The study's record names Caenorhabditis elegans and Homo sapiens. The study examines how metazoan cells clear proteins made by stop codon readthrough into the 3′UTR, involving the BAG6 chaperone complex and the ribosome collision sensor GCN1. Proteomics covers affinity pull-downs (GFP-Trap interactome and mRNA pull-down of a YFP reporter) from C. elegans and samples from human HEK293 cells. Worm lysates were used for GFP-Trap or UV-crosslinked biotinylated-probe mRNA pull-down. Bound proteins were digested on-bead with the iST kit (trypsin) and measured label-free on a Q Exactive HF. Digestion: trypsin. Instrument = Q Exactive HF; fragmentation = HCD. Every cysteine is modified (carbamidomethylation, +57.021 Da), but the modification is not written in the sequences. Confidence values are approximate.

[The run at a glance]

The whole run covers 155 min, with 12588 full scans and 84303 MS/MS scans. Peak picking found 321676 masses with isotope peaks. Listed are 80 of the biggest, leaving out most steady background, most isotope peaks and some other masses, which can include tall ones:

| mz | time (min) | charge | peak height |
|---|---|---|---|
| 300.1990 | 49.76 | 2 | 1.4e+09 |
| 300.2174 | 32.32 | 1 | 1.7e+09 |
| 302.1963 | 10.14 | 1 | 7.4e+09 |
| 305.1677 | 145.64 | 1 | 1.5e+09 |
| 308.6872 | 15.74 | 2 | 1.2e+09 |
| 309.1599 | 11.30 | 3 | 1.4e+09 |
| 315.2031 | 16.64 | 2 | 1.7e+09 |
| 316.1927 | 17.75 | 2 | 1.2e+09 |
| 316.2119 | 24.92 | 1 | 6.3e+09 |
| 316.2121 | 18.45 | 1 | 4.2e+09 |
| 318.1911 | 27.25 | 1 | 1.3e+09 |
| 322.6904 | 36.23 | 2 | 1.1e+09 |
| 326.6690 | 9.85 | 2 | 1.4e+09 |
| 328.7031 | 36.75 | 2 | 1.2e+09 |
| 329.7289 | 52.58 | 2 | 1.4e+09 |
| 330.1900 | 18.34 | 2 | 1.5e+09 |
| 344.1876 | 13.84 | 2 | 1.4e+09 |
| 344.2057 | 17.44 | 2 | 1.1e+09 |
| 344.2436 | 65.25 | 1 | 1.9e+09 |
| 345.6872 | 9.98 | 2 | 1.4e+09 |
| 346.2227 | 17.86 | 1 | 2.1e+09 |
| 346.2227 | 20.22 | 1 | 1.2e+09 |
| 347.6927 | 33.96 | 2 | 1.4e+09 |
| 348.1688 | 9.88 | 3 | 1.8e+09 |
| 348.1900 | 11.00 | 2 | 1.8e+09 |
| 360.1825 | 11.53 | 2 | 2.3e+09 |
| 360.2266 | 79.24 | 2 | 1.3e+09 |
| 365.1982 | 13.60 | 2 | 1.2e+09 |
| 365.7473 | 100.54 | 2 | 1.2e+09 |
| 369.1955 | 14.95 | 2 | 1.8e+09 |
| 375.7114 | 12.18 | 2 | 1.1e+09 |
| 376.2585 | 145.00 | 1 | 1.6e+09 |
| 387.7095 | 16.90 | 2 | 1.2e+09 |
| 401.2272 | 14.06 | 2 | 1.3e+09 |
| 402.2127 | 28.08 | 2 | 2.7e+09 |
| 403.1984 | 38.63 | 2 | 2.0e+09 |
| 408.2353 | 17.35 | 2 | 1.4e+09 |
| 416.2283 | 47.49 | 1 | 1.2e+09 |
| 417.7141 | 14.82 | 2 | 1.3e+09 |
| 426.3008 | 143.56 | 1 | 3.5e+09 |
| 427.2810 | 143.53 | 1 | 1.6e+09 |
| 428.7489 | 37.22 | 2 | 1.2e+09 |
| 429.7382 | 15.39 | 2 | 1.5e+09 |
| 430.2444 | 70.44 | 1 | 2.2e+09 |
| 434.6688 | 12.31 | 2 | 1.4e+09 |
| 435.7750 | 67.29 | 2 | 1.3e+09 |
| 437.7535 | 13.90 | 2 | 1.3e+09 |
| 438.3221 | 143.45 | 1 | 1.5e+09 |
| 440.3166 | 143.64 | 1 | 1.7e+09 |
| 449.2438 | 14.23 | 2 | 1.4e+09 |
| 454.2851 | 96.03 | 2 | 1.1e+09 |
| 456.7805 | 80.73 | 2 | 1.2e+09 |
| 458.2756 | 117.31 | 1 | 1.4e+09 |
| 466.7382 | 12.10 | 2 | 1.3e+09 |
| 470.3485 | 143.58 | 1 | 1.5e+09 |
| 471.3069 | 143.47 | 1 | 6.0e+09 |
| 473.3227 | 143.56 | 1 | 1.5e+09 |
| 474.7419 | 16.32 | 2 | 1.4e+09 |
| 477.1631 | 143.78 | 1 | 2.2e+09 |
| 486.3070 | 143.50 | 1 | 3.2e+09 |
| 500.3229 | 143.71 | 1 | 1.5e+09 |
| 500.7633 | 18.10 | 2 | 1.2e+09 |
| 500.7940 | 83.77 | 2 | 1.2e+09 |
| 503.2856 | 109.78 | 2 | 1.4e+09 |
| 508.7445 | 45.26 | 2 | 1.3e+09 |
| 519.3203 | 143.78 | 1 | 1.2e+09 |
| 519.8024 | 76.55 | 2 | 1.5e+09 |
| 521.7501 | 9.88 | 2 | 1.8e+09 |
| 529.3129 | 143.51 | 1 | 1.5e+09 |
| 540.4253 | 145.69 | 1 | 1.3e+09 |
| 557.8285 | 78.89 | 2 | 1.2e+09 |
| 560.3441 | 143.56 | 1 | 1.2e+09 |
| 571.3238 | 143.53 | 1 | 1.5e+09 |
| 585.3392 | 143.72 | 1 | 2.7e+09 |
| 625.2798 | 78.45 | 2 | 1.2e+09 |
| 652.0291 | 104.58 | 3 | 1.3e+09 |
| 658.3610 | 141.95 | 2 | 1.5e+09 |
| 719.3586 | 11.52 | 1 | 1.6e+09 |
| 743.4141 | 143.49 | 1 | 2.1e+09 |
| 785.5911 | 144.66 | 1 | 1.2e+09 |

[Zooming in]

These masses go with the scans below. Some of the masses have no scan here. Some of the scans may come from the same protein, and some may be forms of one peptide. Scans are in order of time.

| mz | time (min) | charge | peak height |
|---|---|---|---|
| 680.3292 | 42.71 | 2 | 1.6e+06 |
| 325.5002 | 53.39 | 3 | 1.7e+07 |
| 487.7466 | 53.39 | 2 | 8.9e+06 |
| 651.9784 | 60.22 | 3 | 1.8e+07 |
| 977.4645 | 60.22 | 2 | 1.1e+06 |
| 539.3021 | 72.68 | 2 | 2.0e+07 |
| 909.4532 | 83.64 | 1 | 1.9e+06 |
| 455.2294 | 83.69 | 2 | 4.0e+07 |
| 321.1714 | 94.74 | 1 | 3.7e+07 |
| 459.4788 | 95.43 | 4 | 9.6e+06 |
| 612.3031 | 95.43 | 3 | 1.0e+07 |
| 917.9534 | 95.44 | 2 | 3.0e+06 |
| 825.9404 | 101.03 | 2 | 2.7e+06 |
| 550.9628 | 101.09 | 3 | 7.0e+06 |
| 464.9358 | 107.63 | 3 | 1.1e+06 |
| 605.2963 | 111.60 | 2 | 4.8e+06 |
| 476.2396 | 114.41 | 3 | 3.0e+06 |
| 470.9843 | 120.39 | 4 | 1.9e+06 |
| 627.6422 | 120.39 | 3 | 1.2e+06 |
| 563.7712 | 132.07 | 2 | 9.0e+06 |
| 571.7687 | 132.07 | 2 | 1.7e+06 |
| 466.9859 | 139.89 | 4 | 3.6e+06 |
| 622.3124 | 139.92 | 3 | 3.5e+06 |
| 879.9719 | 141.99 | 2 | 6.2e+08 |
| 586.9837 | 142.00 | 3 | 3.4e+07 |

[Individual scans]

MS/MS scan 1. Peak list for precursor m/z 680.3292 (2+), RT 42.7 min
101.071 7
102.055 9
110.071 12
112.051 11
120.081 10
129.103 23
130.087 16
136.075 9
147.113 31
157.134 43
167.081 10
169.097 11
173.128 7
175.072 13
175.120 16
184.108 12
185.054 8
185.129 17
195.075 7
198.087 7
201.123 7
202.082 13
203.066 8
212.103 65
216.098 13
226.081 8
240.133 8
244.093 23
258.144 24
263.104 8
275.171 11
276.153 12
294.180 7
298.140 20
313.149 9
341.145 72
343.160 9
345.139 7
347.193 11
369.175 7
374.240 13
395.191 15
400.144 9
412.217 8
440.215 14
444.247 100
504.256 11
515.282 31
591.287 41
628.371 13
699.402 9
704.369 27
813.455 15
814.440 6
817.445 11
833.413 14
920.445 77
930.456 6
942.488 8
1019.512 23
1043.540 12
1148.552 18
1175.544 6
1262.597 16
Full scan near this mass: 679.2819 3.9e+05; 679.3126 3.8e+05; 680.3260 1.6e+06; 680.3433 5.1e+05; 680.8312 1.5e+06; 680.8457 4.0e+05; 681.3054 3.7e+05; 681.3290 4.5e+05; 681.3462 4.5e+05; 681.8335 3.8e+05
Rank 1: DSNTENALAPAEK (fairly high)
Explained peaks: y1 = 147.113, y2 = 276.153, y3 = 347.193, y4 = 444.247, y5 = 515.282, y6 = 628.371, y7 = 699.402, y8 = 813.455, y9 = 942.488, y10 = 1043.540, b2 = 203.066, y1-H2O = 129.103, y1-NH3 = 130.087, y2-H2O = 258.144, b2-H2O = 185.054, b4-H2O = 400.144, a2 = 175.072, internal APA = 240.133, internal PAE = 298.140, internal NTE = 345.139, internal APAE = 369.175, immonium E = 102.055

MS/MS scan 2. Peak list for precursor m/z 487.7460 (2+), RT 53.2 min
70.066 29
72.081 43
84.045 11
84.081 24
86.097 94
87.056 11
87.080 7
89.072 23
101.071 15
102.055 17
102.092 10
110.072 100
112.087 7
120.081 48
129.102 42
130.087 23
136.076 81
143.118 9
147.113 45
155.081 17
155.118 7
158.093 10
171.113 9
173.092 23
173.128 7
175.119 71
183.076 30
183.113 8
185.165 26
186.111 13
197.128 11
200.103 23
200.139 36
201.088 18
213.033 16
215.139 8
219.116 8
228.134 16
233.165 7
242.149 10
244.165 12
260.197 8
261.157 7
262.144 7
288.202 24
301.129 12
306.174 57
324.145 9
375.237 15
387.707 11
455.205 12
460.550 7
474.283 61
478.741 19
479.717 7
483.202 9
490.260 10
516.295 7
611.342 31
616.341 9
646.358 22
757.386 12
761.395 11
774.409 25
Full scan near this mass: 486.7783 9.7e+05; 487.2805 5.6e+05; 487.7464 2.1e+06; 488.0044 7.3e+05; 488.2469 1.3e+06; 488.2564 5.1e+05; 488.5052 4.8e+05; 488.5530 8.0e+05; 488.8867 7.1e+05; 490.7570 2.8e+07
Rank 1: EAYHWLR (fairly high)
Explained peaks: y1 = 175.119, y2 = 288.202, y3 = 474.283, y4 = 611.342, y4++ = 306.174, y5 = 774.409, y5++ = 387.707, b2 = 201.088, y1-NH3 = 158.093, y5-NH3 = 757.386, b2-H2O = 183.076, b4-H2O = 483.202, a1 = 102.055, a2 = 173.092, prec-H2O++ = 478.741, internal YH = 301.129, internal HW = 324.145, immonium E-H2O = 84.045, immonium L/I = 86.097, immonium H = 110.072, immonium R-NH3 = 112.087, immonium Y = 136.076

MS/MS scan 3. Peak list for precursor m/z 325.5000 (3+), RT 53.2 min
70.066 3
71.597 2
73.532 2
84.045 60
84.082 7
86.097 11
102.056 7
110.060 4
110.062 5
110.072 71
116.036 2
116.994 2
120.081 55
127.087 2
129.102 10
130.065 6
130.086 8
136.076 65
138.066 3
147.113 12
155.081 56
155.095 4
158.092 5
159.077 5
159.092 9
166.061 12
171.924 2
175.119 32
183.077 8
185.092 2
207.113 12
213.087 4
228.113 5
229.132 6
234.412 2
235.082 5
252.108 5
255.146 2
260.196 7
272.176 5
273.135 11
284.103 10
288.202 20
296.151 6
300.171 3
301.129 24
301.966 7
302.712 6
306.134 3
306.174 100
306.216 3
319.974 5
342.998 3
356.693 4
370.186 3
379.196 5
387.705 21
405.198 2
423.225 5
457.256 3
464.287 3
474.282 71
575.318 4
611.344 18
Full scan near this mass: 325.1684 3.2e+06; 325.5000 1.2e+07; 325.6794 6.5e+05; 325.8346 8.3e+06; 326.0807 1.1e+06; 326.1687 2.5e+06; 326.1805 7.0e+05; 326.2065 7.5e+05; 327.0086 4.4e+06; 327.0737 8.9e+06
The same neutral mass as scan 2, in a different charge state and at about the same time. Shared peaks include scan 2's y1, y2, y3, y4, y4++ and y5++.
Rank 1: EAYHWLR (high)
Explained peaks: y1 = 175.119, y2 = 288.202, y3 = 474.282, y4 = 611.344, y4++ = 306.174, y5++ = 387.705, y6++ = 423.225, y1-NH3 = 158.092, y3-NH3 = 457.256, y3-NH3++ = 229.132, y5-NH3++ = 379.196, b2-H2O = 183.077, a1 = 102.056, internal WL-CO = 272.176, internal YH-CO = 273.135, internal WL = 300.171, internal YH = 301.129, immonium E-H2O = 84.045, immonium L/I = 86.097, immonium H = 110.072, immonium Y = 136.076, immonium W = 159.092

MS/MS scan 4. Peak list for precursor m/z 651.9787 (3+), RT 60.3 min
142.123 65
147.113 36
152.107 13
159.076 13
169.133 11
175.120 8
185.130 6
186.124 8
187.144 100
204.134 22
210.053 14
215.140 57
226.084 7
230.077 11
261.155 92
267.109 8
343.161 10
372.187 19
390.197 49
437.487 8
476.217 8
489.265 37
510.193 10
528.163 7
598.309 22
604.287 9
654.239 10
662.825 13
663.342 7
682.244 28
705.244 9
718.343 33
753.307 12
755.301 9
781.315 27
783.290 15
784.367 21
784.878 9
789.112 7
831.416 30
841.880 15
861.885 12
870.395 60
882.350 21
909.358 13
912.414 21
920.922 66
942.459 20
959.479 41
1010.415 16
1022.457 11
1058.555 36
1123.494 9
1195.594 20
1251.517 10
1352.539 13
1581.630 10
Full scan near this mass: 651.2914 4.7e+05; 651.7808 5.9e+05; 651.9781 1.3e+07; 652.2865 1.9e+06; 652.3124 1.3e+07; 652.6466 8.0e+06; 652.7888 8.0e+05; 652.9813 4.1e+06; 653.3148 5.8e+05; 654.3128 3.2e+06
Rank 1: ITGDNEEHVQLNDVEGGK (high)
Explained peaks: y1 = 147.113, y2 = 204.134, y3 = 261.155, y4 = 390.197, y5 = 489.265, y6 = 604.287, y7 = 718.343, y8 = 831.416, y9 = 959.479, y10 = 1058.555, y11 = 1195.594, y11++ = 598.309, y12++ = 662.825, y14++ = 784.367, y15++ = 841.880, y16++ = 870.395, y17++ = 920.922, b2 = 215.140, b10 = 1123.494, y2-H2O = 186.124, y4-H2O = 372.187, y9-NH3 = 942.459, y16-NH3++ = 861.885, y17-NH3++ = 912.414, a2 = 187.144, internal TG = 159.076, internal DN = 230.077, internal EH = 267.109, internal LND = 343.161, internal NEEH = 510.193

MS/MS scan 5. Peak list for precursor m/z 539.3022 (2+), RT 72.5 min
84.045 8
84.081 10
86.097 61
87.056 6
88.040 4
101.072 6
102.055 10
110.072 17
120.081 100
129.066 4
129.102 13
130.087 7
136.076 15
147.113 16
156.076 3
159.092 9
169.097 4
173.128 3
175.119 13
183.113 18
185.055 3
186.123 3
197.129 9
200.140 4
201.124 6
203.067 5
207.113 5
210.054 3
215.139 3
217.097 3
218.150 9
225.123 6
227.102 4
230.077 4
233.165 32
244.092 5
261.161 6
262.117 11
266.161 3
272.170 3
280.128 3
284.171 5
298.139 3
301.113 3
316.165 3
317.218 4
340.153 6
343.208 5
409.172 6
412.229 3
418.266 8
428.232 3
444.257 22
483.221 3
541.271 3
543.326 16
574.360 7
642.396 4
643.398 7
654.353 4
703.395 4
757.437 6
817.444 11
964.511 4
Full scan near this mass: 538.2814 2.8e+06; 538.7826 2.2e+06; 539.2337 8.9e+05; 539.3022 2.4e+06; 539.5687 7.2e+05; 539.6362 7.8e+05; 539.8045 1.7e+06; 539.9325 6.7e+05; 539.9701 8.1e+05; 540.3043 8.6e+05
Rank 1: LFNEGVTVAK (high)
Explained peaks: y1 = 147.113, y2 = 218.150, y3 = 317.218, y4 = 418.266, y6 = 574.360, y7 = 703.395, y8 = 817.444, y9 = 964.511, b2 = 261.161, y1-H2O = 129.102, y1-NH3 = 130.087, y2-H2O = 200.140, y2-NH3 = 201.124, a2 = 233.165, internal NE = 244.092, internal FN = 262.117, internal NEG = 301.113, immonium E-H2O = 84.045, immonium K-NH3 = 84.081, immonium L/I = 86.097, immonium N = 87.056, immonium E = 102.055, immonium F = 120.081

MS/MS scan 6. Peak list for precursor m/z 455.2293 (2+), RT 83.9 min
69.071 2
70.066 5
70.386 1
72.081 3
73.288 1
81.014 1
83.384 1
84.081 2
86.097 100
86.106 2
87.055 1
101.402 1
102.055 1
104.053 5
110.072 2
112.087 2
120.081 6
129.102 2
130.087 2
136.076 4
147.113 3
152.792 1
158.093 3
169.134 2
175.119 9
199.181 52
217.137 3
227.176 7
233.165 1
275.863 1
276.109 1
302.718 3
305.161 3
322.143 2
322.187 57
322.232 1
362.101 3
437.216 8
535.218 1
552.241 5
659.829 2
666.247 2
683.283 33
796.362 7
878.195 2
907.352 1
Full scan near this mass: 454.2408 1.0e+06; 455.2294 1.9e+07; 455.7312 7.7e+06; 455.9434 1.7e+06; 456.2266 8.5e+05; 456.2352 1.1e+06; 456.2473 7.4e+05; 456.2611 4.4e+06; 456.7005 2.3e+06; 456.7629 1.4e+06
Rank 1: IIMDDFR (high)
Explained peaks: y1 = 175.119, y2 = 322.187, y3 = 437.216, y4 = 552.241, y5 = 683.283, y6 = 796.362, b2 = 227.176, y1-NH3 = 158.093, y2-NH3 = 305.161, y4-NH3 = 535.218, a2 = 199.181, internal MDD = 362.101, immonium L/I = 86.097, immonium M = 104.053, immonium R-NH3 = 112.087, immonium F = 120.081

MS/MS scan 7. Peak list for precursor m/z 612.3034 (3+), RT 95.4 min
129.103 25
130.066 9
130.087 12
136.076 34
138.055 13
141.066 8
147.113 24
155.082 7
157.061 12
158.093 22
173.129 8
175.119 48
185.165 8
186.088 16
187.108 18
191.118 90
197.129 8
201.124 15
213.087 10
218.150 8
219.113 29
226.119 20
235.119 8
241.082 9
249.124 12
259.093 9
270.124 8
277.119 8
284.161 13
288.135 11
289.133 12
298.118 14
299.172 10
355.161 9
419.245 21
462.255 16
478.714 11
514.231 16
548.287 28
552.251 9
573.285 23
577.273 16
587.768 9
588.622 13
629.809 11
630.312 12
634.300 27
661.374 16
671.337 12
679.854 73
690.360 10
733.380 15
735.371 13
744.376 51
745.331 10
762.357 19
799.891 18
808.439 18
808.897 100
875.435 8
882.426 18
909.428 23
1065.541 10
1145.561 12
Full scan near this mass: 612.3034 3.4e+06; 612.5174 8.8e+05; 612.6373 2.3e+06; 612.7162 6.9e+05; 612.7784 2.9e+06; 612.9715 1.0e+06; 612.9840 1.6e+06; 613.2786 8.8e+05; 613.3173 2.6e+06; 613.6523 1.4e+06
Rank 1: AFEEHRQEFIELMR (high)
Explained peaks: y1 = 175.119, y3 = 419.245, y4 = 548.287, y5 = 661.374, y6 = 808.439, y8 = 1065.541, y10++ = 679.854, y11++ = 744.376, y12++ = 808.897, y13++ = 882.426, y13+++ = 588.622, b2 = 219.113, b8++ = 514.231, b9++ = 587.768, y1-NH3 = 158.093, y2-NH3 = 289.133, y10-NH3++ = 671.337, y11-H2O++ = 735.371, y12-H2O++ = 799.891, a2 = 191.118, internal EE-H2O = 241.082, internal FE-CO = 249.124, internal EE = 259.093, internal FE = 277.119, internal EEHR = 552.251
Further peaks fit a co-eluting peptide: EWFQGDGMVR [z=2] - y5 = 577.273, y6 = 634.300, y7 = 762.357, y8 = 909.428

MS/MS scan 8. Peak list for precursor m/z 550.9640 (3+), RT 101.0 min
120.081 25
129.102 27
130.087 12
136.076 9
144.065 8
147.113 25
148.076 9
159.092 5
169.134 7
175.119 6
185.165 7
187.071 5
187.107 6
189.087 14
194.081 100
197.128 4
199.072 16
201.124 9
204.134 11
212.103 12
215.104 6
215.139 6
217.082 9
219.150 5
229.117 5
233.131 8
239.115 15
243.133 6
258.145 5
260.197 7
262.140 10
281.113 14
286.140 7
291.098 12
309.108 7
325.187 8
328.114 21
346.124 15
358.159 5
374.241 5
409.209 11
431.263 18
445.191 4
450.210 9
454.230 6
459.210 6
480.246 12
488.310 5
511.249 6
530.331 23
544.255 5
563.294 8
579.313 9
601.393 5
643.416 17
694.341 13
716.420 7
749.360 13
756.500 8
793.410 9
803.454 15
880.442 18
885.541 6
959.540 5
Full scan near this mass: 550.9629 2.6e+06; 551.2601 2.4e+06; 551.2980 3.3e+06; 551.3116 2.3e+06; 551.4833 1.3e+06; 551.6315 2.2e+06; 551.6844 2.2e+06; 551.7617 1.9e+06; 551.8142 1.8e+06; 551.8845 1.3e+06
Rank 1: THPNIEGVSN[+0.9840]LEVIK (high)
Explained peaks: y1 = 147.113, y2 = 260.197, y4 = 488.310, y5 = 601.393, y6 = 716.420, y7 = 803.454, y9 = 959.540, b2 = 239.115, b4 = 450.210, b5 = 563.294, b7 = 749.360, y1-H2O = 129.102, y1-NH3 = 130.087

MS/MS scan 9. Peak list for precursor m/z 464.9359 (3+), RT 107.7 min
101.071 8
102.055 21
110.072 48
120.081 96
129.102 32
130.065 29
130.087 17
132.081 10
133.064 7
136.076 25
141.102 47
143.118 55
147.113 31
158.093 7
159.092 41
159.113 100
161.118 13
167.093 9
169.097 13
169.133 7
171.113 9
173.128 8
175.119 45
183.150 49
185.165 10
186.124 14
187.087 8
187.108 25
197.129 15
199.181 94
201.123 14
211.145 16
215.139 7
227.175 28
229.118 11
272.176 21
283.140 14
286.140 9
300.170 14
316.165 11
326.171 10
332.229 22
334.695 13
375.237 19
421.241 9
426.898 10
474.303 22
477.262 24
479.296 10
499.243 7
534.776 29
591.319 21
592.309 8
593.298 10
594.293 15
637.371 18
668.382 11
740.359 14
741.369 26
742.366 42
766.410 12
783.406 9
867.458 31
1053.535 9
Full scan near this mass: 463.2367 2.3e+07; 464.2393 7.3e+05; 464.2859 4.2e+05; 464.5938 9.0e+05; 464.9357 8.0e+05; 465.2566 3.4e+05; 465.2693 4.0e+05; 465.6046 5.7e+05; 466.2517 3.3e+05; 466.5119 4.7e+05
Rank 1: no reliable match

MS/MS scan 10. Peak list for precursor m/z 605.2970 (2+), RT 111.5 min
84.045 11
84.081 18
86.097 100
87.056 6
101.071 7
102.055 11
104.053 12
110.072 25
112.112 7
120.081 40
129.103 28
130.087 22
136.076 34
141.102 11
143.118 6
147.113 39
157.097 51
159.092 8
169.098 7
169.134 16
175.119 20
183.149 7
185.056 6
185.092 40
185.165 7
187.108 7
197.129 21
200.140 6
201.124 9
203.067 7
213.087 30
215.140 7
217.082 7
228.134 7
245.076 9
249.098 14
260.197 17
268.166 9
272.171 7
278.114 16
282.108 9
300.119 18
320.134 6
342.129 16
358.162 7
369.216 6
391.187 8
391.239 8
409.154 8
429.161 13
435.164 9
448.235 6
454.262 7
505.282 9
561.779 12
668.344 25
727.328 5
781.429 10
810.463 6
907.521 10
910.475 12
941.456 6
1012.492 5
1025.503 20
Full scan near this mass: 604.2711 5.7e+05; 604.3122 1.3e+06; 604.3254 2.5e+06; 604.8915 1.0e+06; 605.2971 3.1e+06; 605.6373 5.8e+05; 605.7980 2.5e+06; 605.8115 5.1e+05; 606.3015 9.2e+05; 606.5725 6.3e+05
Rank 1: SPDEIYNMLK (high)
Explained peaks: y1 = 147.113, y2 = 260.197, y3 = 391.239, y4 = 505.282, y5 = 668.344, y6 = 781.429, y7 = 910.475, y8 = 1025.503, y9++ = 561.779, b2 = 185.092, b3 = 300.119, b4 = 429.161, y1-H2O = 129.103, y1-NH3 = 130.087, b3-H2O = 282.108, a2 = 157.097, internal PD = 213.087, internal DE-CO = 217.082, internal DE = 245.076, internal YN = 278.114, internal PDE = 342.129, internal DEI = 358.162, internal YNM = 409.154, immonium E-H2O = 84.045, immonium K-NH3 = 84.081, immonium L/I = 86.097, immonium N = 87.056, immonium E = 102.055, immonium M = 104.053, immonium Y = 136.076

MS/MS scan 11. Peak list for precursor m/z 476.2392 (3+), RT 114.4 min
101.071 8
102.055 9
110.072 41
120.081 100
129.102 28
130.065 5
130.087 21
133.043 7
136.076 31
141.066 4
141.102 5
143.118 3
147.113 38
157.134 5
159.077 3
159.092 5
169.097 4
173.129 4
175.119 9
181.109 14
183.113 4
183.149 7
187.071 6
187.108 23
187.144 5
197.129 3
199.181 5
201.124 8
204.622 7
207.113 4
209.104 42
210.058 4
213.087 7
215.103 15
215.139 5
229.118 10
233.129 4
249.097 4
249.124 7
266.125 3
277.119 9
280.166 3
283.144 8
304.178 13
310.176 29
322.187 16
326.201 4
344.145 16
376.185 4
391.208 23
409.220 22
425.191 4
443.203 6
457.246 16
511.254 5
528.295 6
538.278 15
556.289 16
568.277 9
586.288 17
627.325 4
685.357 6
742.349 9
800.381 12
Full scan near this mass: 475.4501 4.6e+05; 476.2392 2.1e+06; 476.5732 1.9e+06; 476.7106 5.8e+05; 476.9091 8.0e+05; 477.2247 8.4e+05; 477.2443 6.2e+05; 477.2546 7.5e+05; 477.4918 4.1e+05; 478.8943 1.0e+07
Rank 1: HAISFADVEFYK (high)
Explained peaks: y1 = 147.113, y2 = 310.176, y3 = 457.246, y4 = 586.288, y5 = 685.357, y6 = 800.381, b2 = 209.104, b3 = 322.187, b4 = 409.220, b5 = 556.289, b6 = 627.325, b7 = 742.349, y1-H2O = 129.102, y1-NH3 = 130.087, y4-H2O = 568.277, b3-H2O = 304.178, b4-H2O = 391.208, b5-H2O = 538.278, a2 = 181.109, a5 = 528.295, internal AD-CO = 159.077, internal IS-CO = 173.129, internal IS-H2O = 183.113, internal AD = 187.071, internal DV-CO = 187.108, internal IS = 201.124, internal DV = 215.103, internal VE = 229.118, internal EF-CO = 249.124, internal EF = 277.119, internal DVE = 344.145, internal VEF = 376.185, immonium E = 102.055, immonium H = 110.072, immonium F = 120.081, immonium Y = 136.076

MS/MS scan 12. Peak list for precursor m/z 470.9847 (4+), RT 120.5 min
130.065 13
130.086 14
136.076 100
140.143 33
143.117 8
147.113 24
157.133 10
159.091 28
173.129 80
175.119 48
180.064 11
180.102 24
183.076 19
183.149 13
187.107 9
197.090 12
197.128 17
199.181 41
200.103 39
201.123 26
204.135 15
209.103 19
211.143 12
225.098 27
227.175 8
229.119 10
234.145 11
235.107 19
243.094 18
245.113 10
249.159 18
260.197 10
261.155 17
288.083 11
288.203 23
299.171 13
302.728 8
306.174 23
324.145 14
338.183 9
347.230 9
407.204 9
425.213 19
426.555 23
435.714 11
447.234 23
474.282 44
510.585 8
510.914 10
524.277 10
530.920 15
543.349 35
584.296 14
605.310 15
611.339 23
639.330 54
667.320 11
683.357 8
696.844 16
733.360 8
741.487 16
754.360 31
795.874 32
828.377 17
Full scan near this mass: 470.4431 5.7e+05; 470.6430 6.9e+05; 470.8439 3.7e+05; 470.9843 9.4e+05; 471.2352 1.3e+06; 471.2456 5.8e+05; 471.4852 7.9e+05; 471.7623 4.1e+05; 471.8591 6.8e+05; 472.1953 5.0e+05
Relative to scan 3, the neutral mass is about 906.43 Da heavier. Recurring here: scan 3's y1, y2, y3, y4 and y4++.
Rank 1: IIM[+15.9949]DDFREAYHWLR (high)
Explained peaks: y1 = 175.119, y2 = 288.203, y3 = 474.282, y4 = 611.339, y4++ = 306.174, y9++ = 639.330, y9+++ = 426.555, y10++ = 696.844, y11++ = 754.360, b2 = 227.175, a2 = 199.181, immonium Y = 136.076, immonium W = 159.091

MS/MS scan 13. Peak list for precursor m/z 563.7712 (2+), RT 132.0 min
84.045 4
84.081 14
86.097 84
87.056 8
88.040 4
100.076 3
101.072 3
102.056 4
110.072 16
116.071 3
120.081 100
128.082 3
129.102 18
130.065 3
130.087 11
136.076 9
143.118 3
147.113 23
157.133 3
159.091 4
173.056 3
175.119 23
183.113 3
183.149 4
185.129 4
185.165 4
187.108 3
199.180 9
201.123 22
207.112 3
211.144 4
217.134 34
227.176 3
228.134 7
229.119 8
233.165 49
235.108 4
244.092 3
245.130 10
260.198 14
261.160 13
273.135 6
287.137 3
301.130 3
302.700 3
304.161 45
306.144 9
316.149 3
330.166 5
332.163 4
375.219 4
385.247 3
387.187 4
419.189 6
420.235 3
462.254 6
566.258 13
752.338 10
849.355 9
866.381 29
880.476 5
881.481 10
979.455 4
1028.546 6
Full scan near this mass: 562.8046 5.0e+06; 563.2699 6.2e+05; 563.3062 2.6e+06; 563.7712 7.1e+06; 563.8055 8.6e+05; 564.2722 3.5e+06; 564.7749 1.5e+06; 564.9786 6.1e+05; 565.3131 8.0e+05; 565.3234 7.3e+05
Rank 1: FLNWFDER (high)
Explained peaks: y1 = 175.119, y2 = 304.161, y3 = 419.189, y4 = 566.258, y5 = 752.338, y6 = 866.381, b2 = 261.160, y2-NH3 = 287.137, y6-NH3 = 849.355, a2 = 233.165, internal LN = 228.134, internal NW-CO = 273.135, internal NW = 301.130, immonium E-H2O = 84.045, immonium L/I = 86.097, immonium N = 87.056, immonium D = 88.040, immonium E = 102.056, immonium F = 120.081, immonium W = 159.091

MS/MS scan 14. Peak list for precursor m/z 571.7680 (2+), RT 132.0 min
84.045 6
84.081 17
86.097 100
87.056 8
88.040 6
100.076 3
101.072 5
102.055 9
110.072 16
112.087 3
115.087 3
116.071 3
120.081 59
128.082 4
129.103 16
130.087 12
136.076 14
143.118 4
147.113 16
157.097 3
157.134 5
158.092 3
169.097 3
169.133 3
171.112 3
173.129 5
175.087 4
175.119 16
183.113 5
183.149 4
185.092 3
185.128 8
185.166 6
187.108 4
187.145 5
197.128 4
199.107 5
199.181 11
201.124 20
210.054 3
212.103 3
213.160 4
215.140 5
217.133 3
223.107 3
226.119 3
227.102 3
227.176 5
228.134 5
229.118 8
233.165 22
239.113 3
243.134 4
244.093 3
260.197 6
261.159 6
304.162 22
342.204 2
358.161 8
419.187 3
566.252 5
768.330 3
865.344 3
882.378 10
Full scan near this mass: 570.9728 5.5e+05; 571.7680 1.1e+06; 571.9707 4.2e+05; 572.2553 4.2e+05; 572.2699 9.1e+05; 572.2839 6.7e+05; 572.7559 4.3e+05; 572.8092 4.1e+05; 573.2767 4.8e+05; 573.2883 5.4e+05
Against scan 13, the neutral mass is about 15.99 Da heavier. Recurring here: scan 13's b2, y1, y2, y3 and y4. Moved by the same mass: that scan's y5 to 768.330, y6 to 882.378.
Rank 1: FLNW[+15.9949]FDER (fairly high)
Explained peaks: y1 = 175.119, y2 = 304.162, y3 = 419.187, y4 = 566.252, y5 = 768.330, y6 = 882.378, b2 = 261.159, y1-NH3 = 158.092, y6-NH3 = 865.344, a2 = 233.165, internal LN = 228.134, immonium E-H2O = 84.045, immonium L/I = 86.097, immonium N = 87.056, immonium D = 88.040, immonium E = 102.055, immonium R-NH3 = 112.087, immonium F = 120.081

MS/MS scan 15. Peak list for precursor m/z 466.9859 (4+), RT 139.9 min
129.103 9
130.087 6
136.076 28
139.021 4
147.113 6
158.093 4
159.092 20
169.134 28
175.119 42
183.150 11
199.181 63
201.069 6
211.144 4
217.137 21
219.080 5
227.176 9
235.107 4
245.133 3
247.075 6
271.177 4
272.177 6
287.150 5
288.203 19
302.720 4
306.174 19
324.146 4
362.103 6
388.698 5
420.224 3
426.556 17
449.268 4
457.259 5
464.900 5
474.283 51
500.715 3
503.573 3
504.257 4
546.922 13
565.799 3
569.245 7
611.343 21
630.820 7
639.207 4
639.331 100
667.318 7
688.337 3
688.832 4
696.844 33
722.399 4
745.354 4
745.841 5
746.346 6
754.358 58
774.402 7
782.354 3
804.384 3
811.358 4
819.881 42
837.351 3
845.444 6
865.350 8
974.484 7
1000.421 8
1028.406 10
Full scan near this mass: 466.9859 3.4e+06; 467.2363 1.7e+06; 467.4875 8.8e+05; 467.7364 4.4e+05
Against scan 12, the neutral mass is about 16.00 Da lighter. Shared peaks include that scan's y2, y3, y4, y4++, y9++, y9+++, y10++ and y11++.
Rank 1: IIMDDFREAYHWLR (high)
Explained peaks: y1 = 175.119, y2 = 288.203, y3 = 474.283, y4 = 611.343, y4++ = 306.174, y5 = 774.402, y6 = 845.444, y7 = 974.484, y8++ = 565.799, y9++ = 639.331, y9+++ = 426.556, y10++ = 696.844, y10+++ = 464.900, y11++ = 754.358, y12++ = 819.881, y12+++ = 546.922, b2 = 227.176, y1-NH3 = 158.093, y2-NH3 = 271.177, y3-NH3 = 457.259, y9-NH3++ = 630.820, y10-NH3++ = 688.337, y11-H2O++ = 745.354, y11-NH3++ = 745.841, y12-NH3++ = 811.358, a2 = 199.181, internal IM-CO = 217.137, internal MD-CO = 219.080, internal AY = 235.107, internal IM = 245.133, internal MD = 247.075, internal HW = 324.146, internal MDD = 362.103, internal FREA = 504.257, immonium Y = 136.076, immonium W = 159.092, y10-NH3++ isotope = 688.832, y11-NH3++ isotope = 746.346

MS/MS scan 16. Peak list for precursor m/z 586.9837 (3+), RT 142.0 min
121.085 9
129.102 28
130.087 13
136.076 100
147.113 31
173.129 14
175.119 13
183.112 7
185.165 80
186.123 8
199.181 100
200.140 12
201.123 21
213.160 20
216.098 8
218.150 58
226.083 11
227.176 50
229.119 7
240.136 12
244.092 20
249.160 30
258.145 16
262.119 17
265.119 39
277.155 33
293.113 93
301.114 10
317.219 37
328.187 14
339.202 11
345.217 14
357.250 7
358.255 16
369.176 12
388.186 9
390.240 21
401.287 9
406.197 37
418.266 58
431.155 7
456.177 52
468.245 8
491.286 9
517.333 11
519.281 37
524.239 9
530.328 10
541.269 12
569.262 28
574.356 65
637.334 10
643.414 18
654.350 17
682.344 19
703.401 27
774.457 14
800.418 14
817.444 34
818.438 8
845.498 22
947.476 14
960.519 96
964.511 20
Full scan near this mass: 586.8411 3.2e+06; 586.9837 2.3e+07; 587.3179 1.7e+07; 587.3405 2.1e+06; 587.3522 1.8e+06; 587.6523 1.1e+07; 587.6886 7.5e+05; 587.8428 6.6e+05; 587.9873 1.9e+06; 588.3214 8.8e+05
Compared with scan 5, this peptide measures about 681.34 Da heavier. The peaks in common include that scan's y1, y2, y3, y4, y6, y7, y8 and y9.
Rank 1: LIYEYLFNEGVTVAK (high)
Explained peaks: y1 = 147.113, y2 = 218.150, y3 = 317.219, y4 = 418.266, y5 = 517.333, y6 = 574.356, y7 = 703.401, y8 = 817.444, y9 = 964.511, b2 = 227.176, b3 = 390.240, b4 = 519.281, b5 = 682.344, y1-H2O = 129.102, y1-NH3 = 130.087, y2-H2O = 200.140, y2-NH3 = 201.123, y8-NH3 = 800.418, y9-NH3 = 947.476, a2 = 199.181, a4 = 491.286, a5 = 654.350, internal NE-CO = 216.098, internal NE-H2O = 226.083, internal GVT-H2O = 240.136, internal NE = 244.092, internal IY-CO = 249.160, internal GVT = 258.145, internal FN = 262.119, internal YE-CO = 265.119, internal IY = 277.155, internal YE = 293.113, internal NEG = 301.114, internal IYE-H2O = 388.186, internal IYE = 406.197, internal YEY = 456.177, internal IYEY = 569.262, immonium Y = 136.076

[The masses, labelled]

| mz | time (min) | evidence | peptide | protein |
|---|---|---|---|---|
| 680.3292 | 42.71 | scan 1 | DSNTENALAPAEK | ncx-2 |
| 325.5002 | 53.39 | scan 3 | EAYHWLR | stt-3 |
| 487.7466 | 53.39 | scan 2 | EAYHWLR | stt-3 |
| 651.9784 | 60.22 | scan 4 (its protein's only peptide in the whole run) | ITGDNEEHVQLNDVEGGK | Serine incorporator (O45719) (rests on one peptide) |
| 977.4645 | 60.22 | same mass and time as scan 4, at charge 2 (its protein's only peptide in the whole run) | ITGDNEEHVQLNDVEGGK | Serine incorporator (O45719) (rests on one peptide) |
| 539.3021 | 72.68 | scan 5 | LFNEGVTVAK | rps-10 |
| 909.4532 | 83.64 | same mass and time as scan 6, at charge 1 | IIMDDFR | stt-3 |
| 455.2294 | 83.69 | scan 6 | IIMDDFR | stt-3 |
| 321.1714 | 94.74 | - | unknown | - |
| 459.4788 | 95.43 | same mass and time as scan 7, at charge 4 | AFEEHRQEFIELMR | ncx-2 |
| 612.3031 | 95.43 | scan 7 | AFEEHRQEFIELMR | ncx-2 |
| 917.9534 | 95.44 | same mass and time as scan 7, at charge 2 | AFEEHRQEFIELMR | ncx-2 |
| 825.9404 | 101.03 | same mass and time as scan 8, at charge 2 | THPNIEGVSN[+0.9840]LEVIK | rps-10 |
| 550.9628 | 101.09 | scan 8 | THPNIEGVSN[+0.9840]LEVIK | rps-10 |
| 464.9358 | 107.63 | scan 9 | unknown | - |
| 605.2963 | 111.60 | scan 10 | SPDEIYNMLK | Choline/carnitine acyltransferase domain-containing protein (A0A486WVT5) |
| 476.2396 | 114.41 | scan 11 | HAISFADVEFYK | Choline/carnitine acyltransferase domain-containing protein (A0A486WVT5) |
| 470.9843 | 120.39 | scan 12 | IIM[+15.9949]DDFREAYHWLR | stt-3 |
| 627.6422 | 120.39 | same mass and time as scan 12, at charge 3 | IIM[+15.9949]DDFREAYHWLR | stt-3 |
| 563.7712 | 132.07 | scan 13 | FLNWFDER | stt-3 (or a close relative) |
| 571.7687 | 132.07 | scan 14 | FLNW[+15.9949]FDER | stt-3 (or a close relative) |
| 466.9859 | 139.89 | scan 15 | IIMDDFREAYHWLR | stt-3 |
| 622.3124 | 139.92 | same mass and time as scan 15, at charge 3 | IIMDDFREAYHWLR | stt-3 |
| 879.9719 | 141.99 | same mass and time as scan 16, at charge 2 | LIYEYLFNEGVTVAK | rps-10 |
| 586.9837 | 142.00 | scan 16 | LIYEYLFNEGVTVAK | rps-10 |

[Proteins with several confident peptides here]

- Scans 1 and 7: 2 peptides of Calx-beta domain-containing protein (ncx-2, H2KYP2). These scans cover residues 278-291 and 619-631 of its 975 residues.
- Scans 2, 3, 6, 12, 13, 14 and 15: 4 peptides of Dolichyl-diphosphooligosaccharide--protein glycosyltransferase subunit stt-3 (stt-3, P46975). These scans cover residues 70-77 and 522-535 of its 757 residues. 1 of the peptides could also come from a close relative.
- Scans 5, 8 and 16: 3 peptides of Plectin/eS10 N-terminal domain-containing protein (rps-10, O01869). These scans cover residues 10-24 and 31-45 of its 149 residues.
- Scans 10 and 11: 2 peptides of Choline/carnitine acyltransferase domain-containing protein (CELE_T20B3.1, A0A486WVT5). These scans cover residues 201-210 and 362-373 of its 610 residues.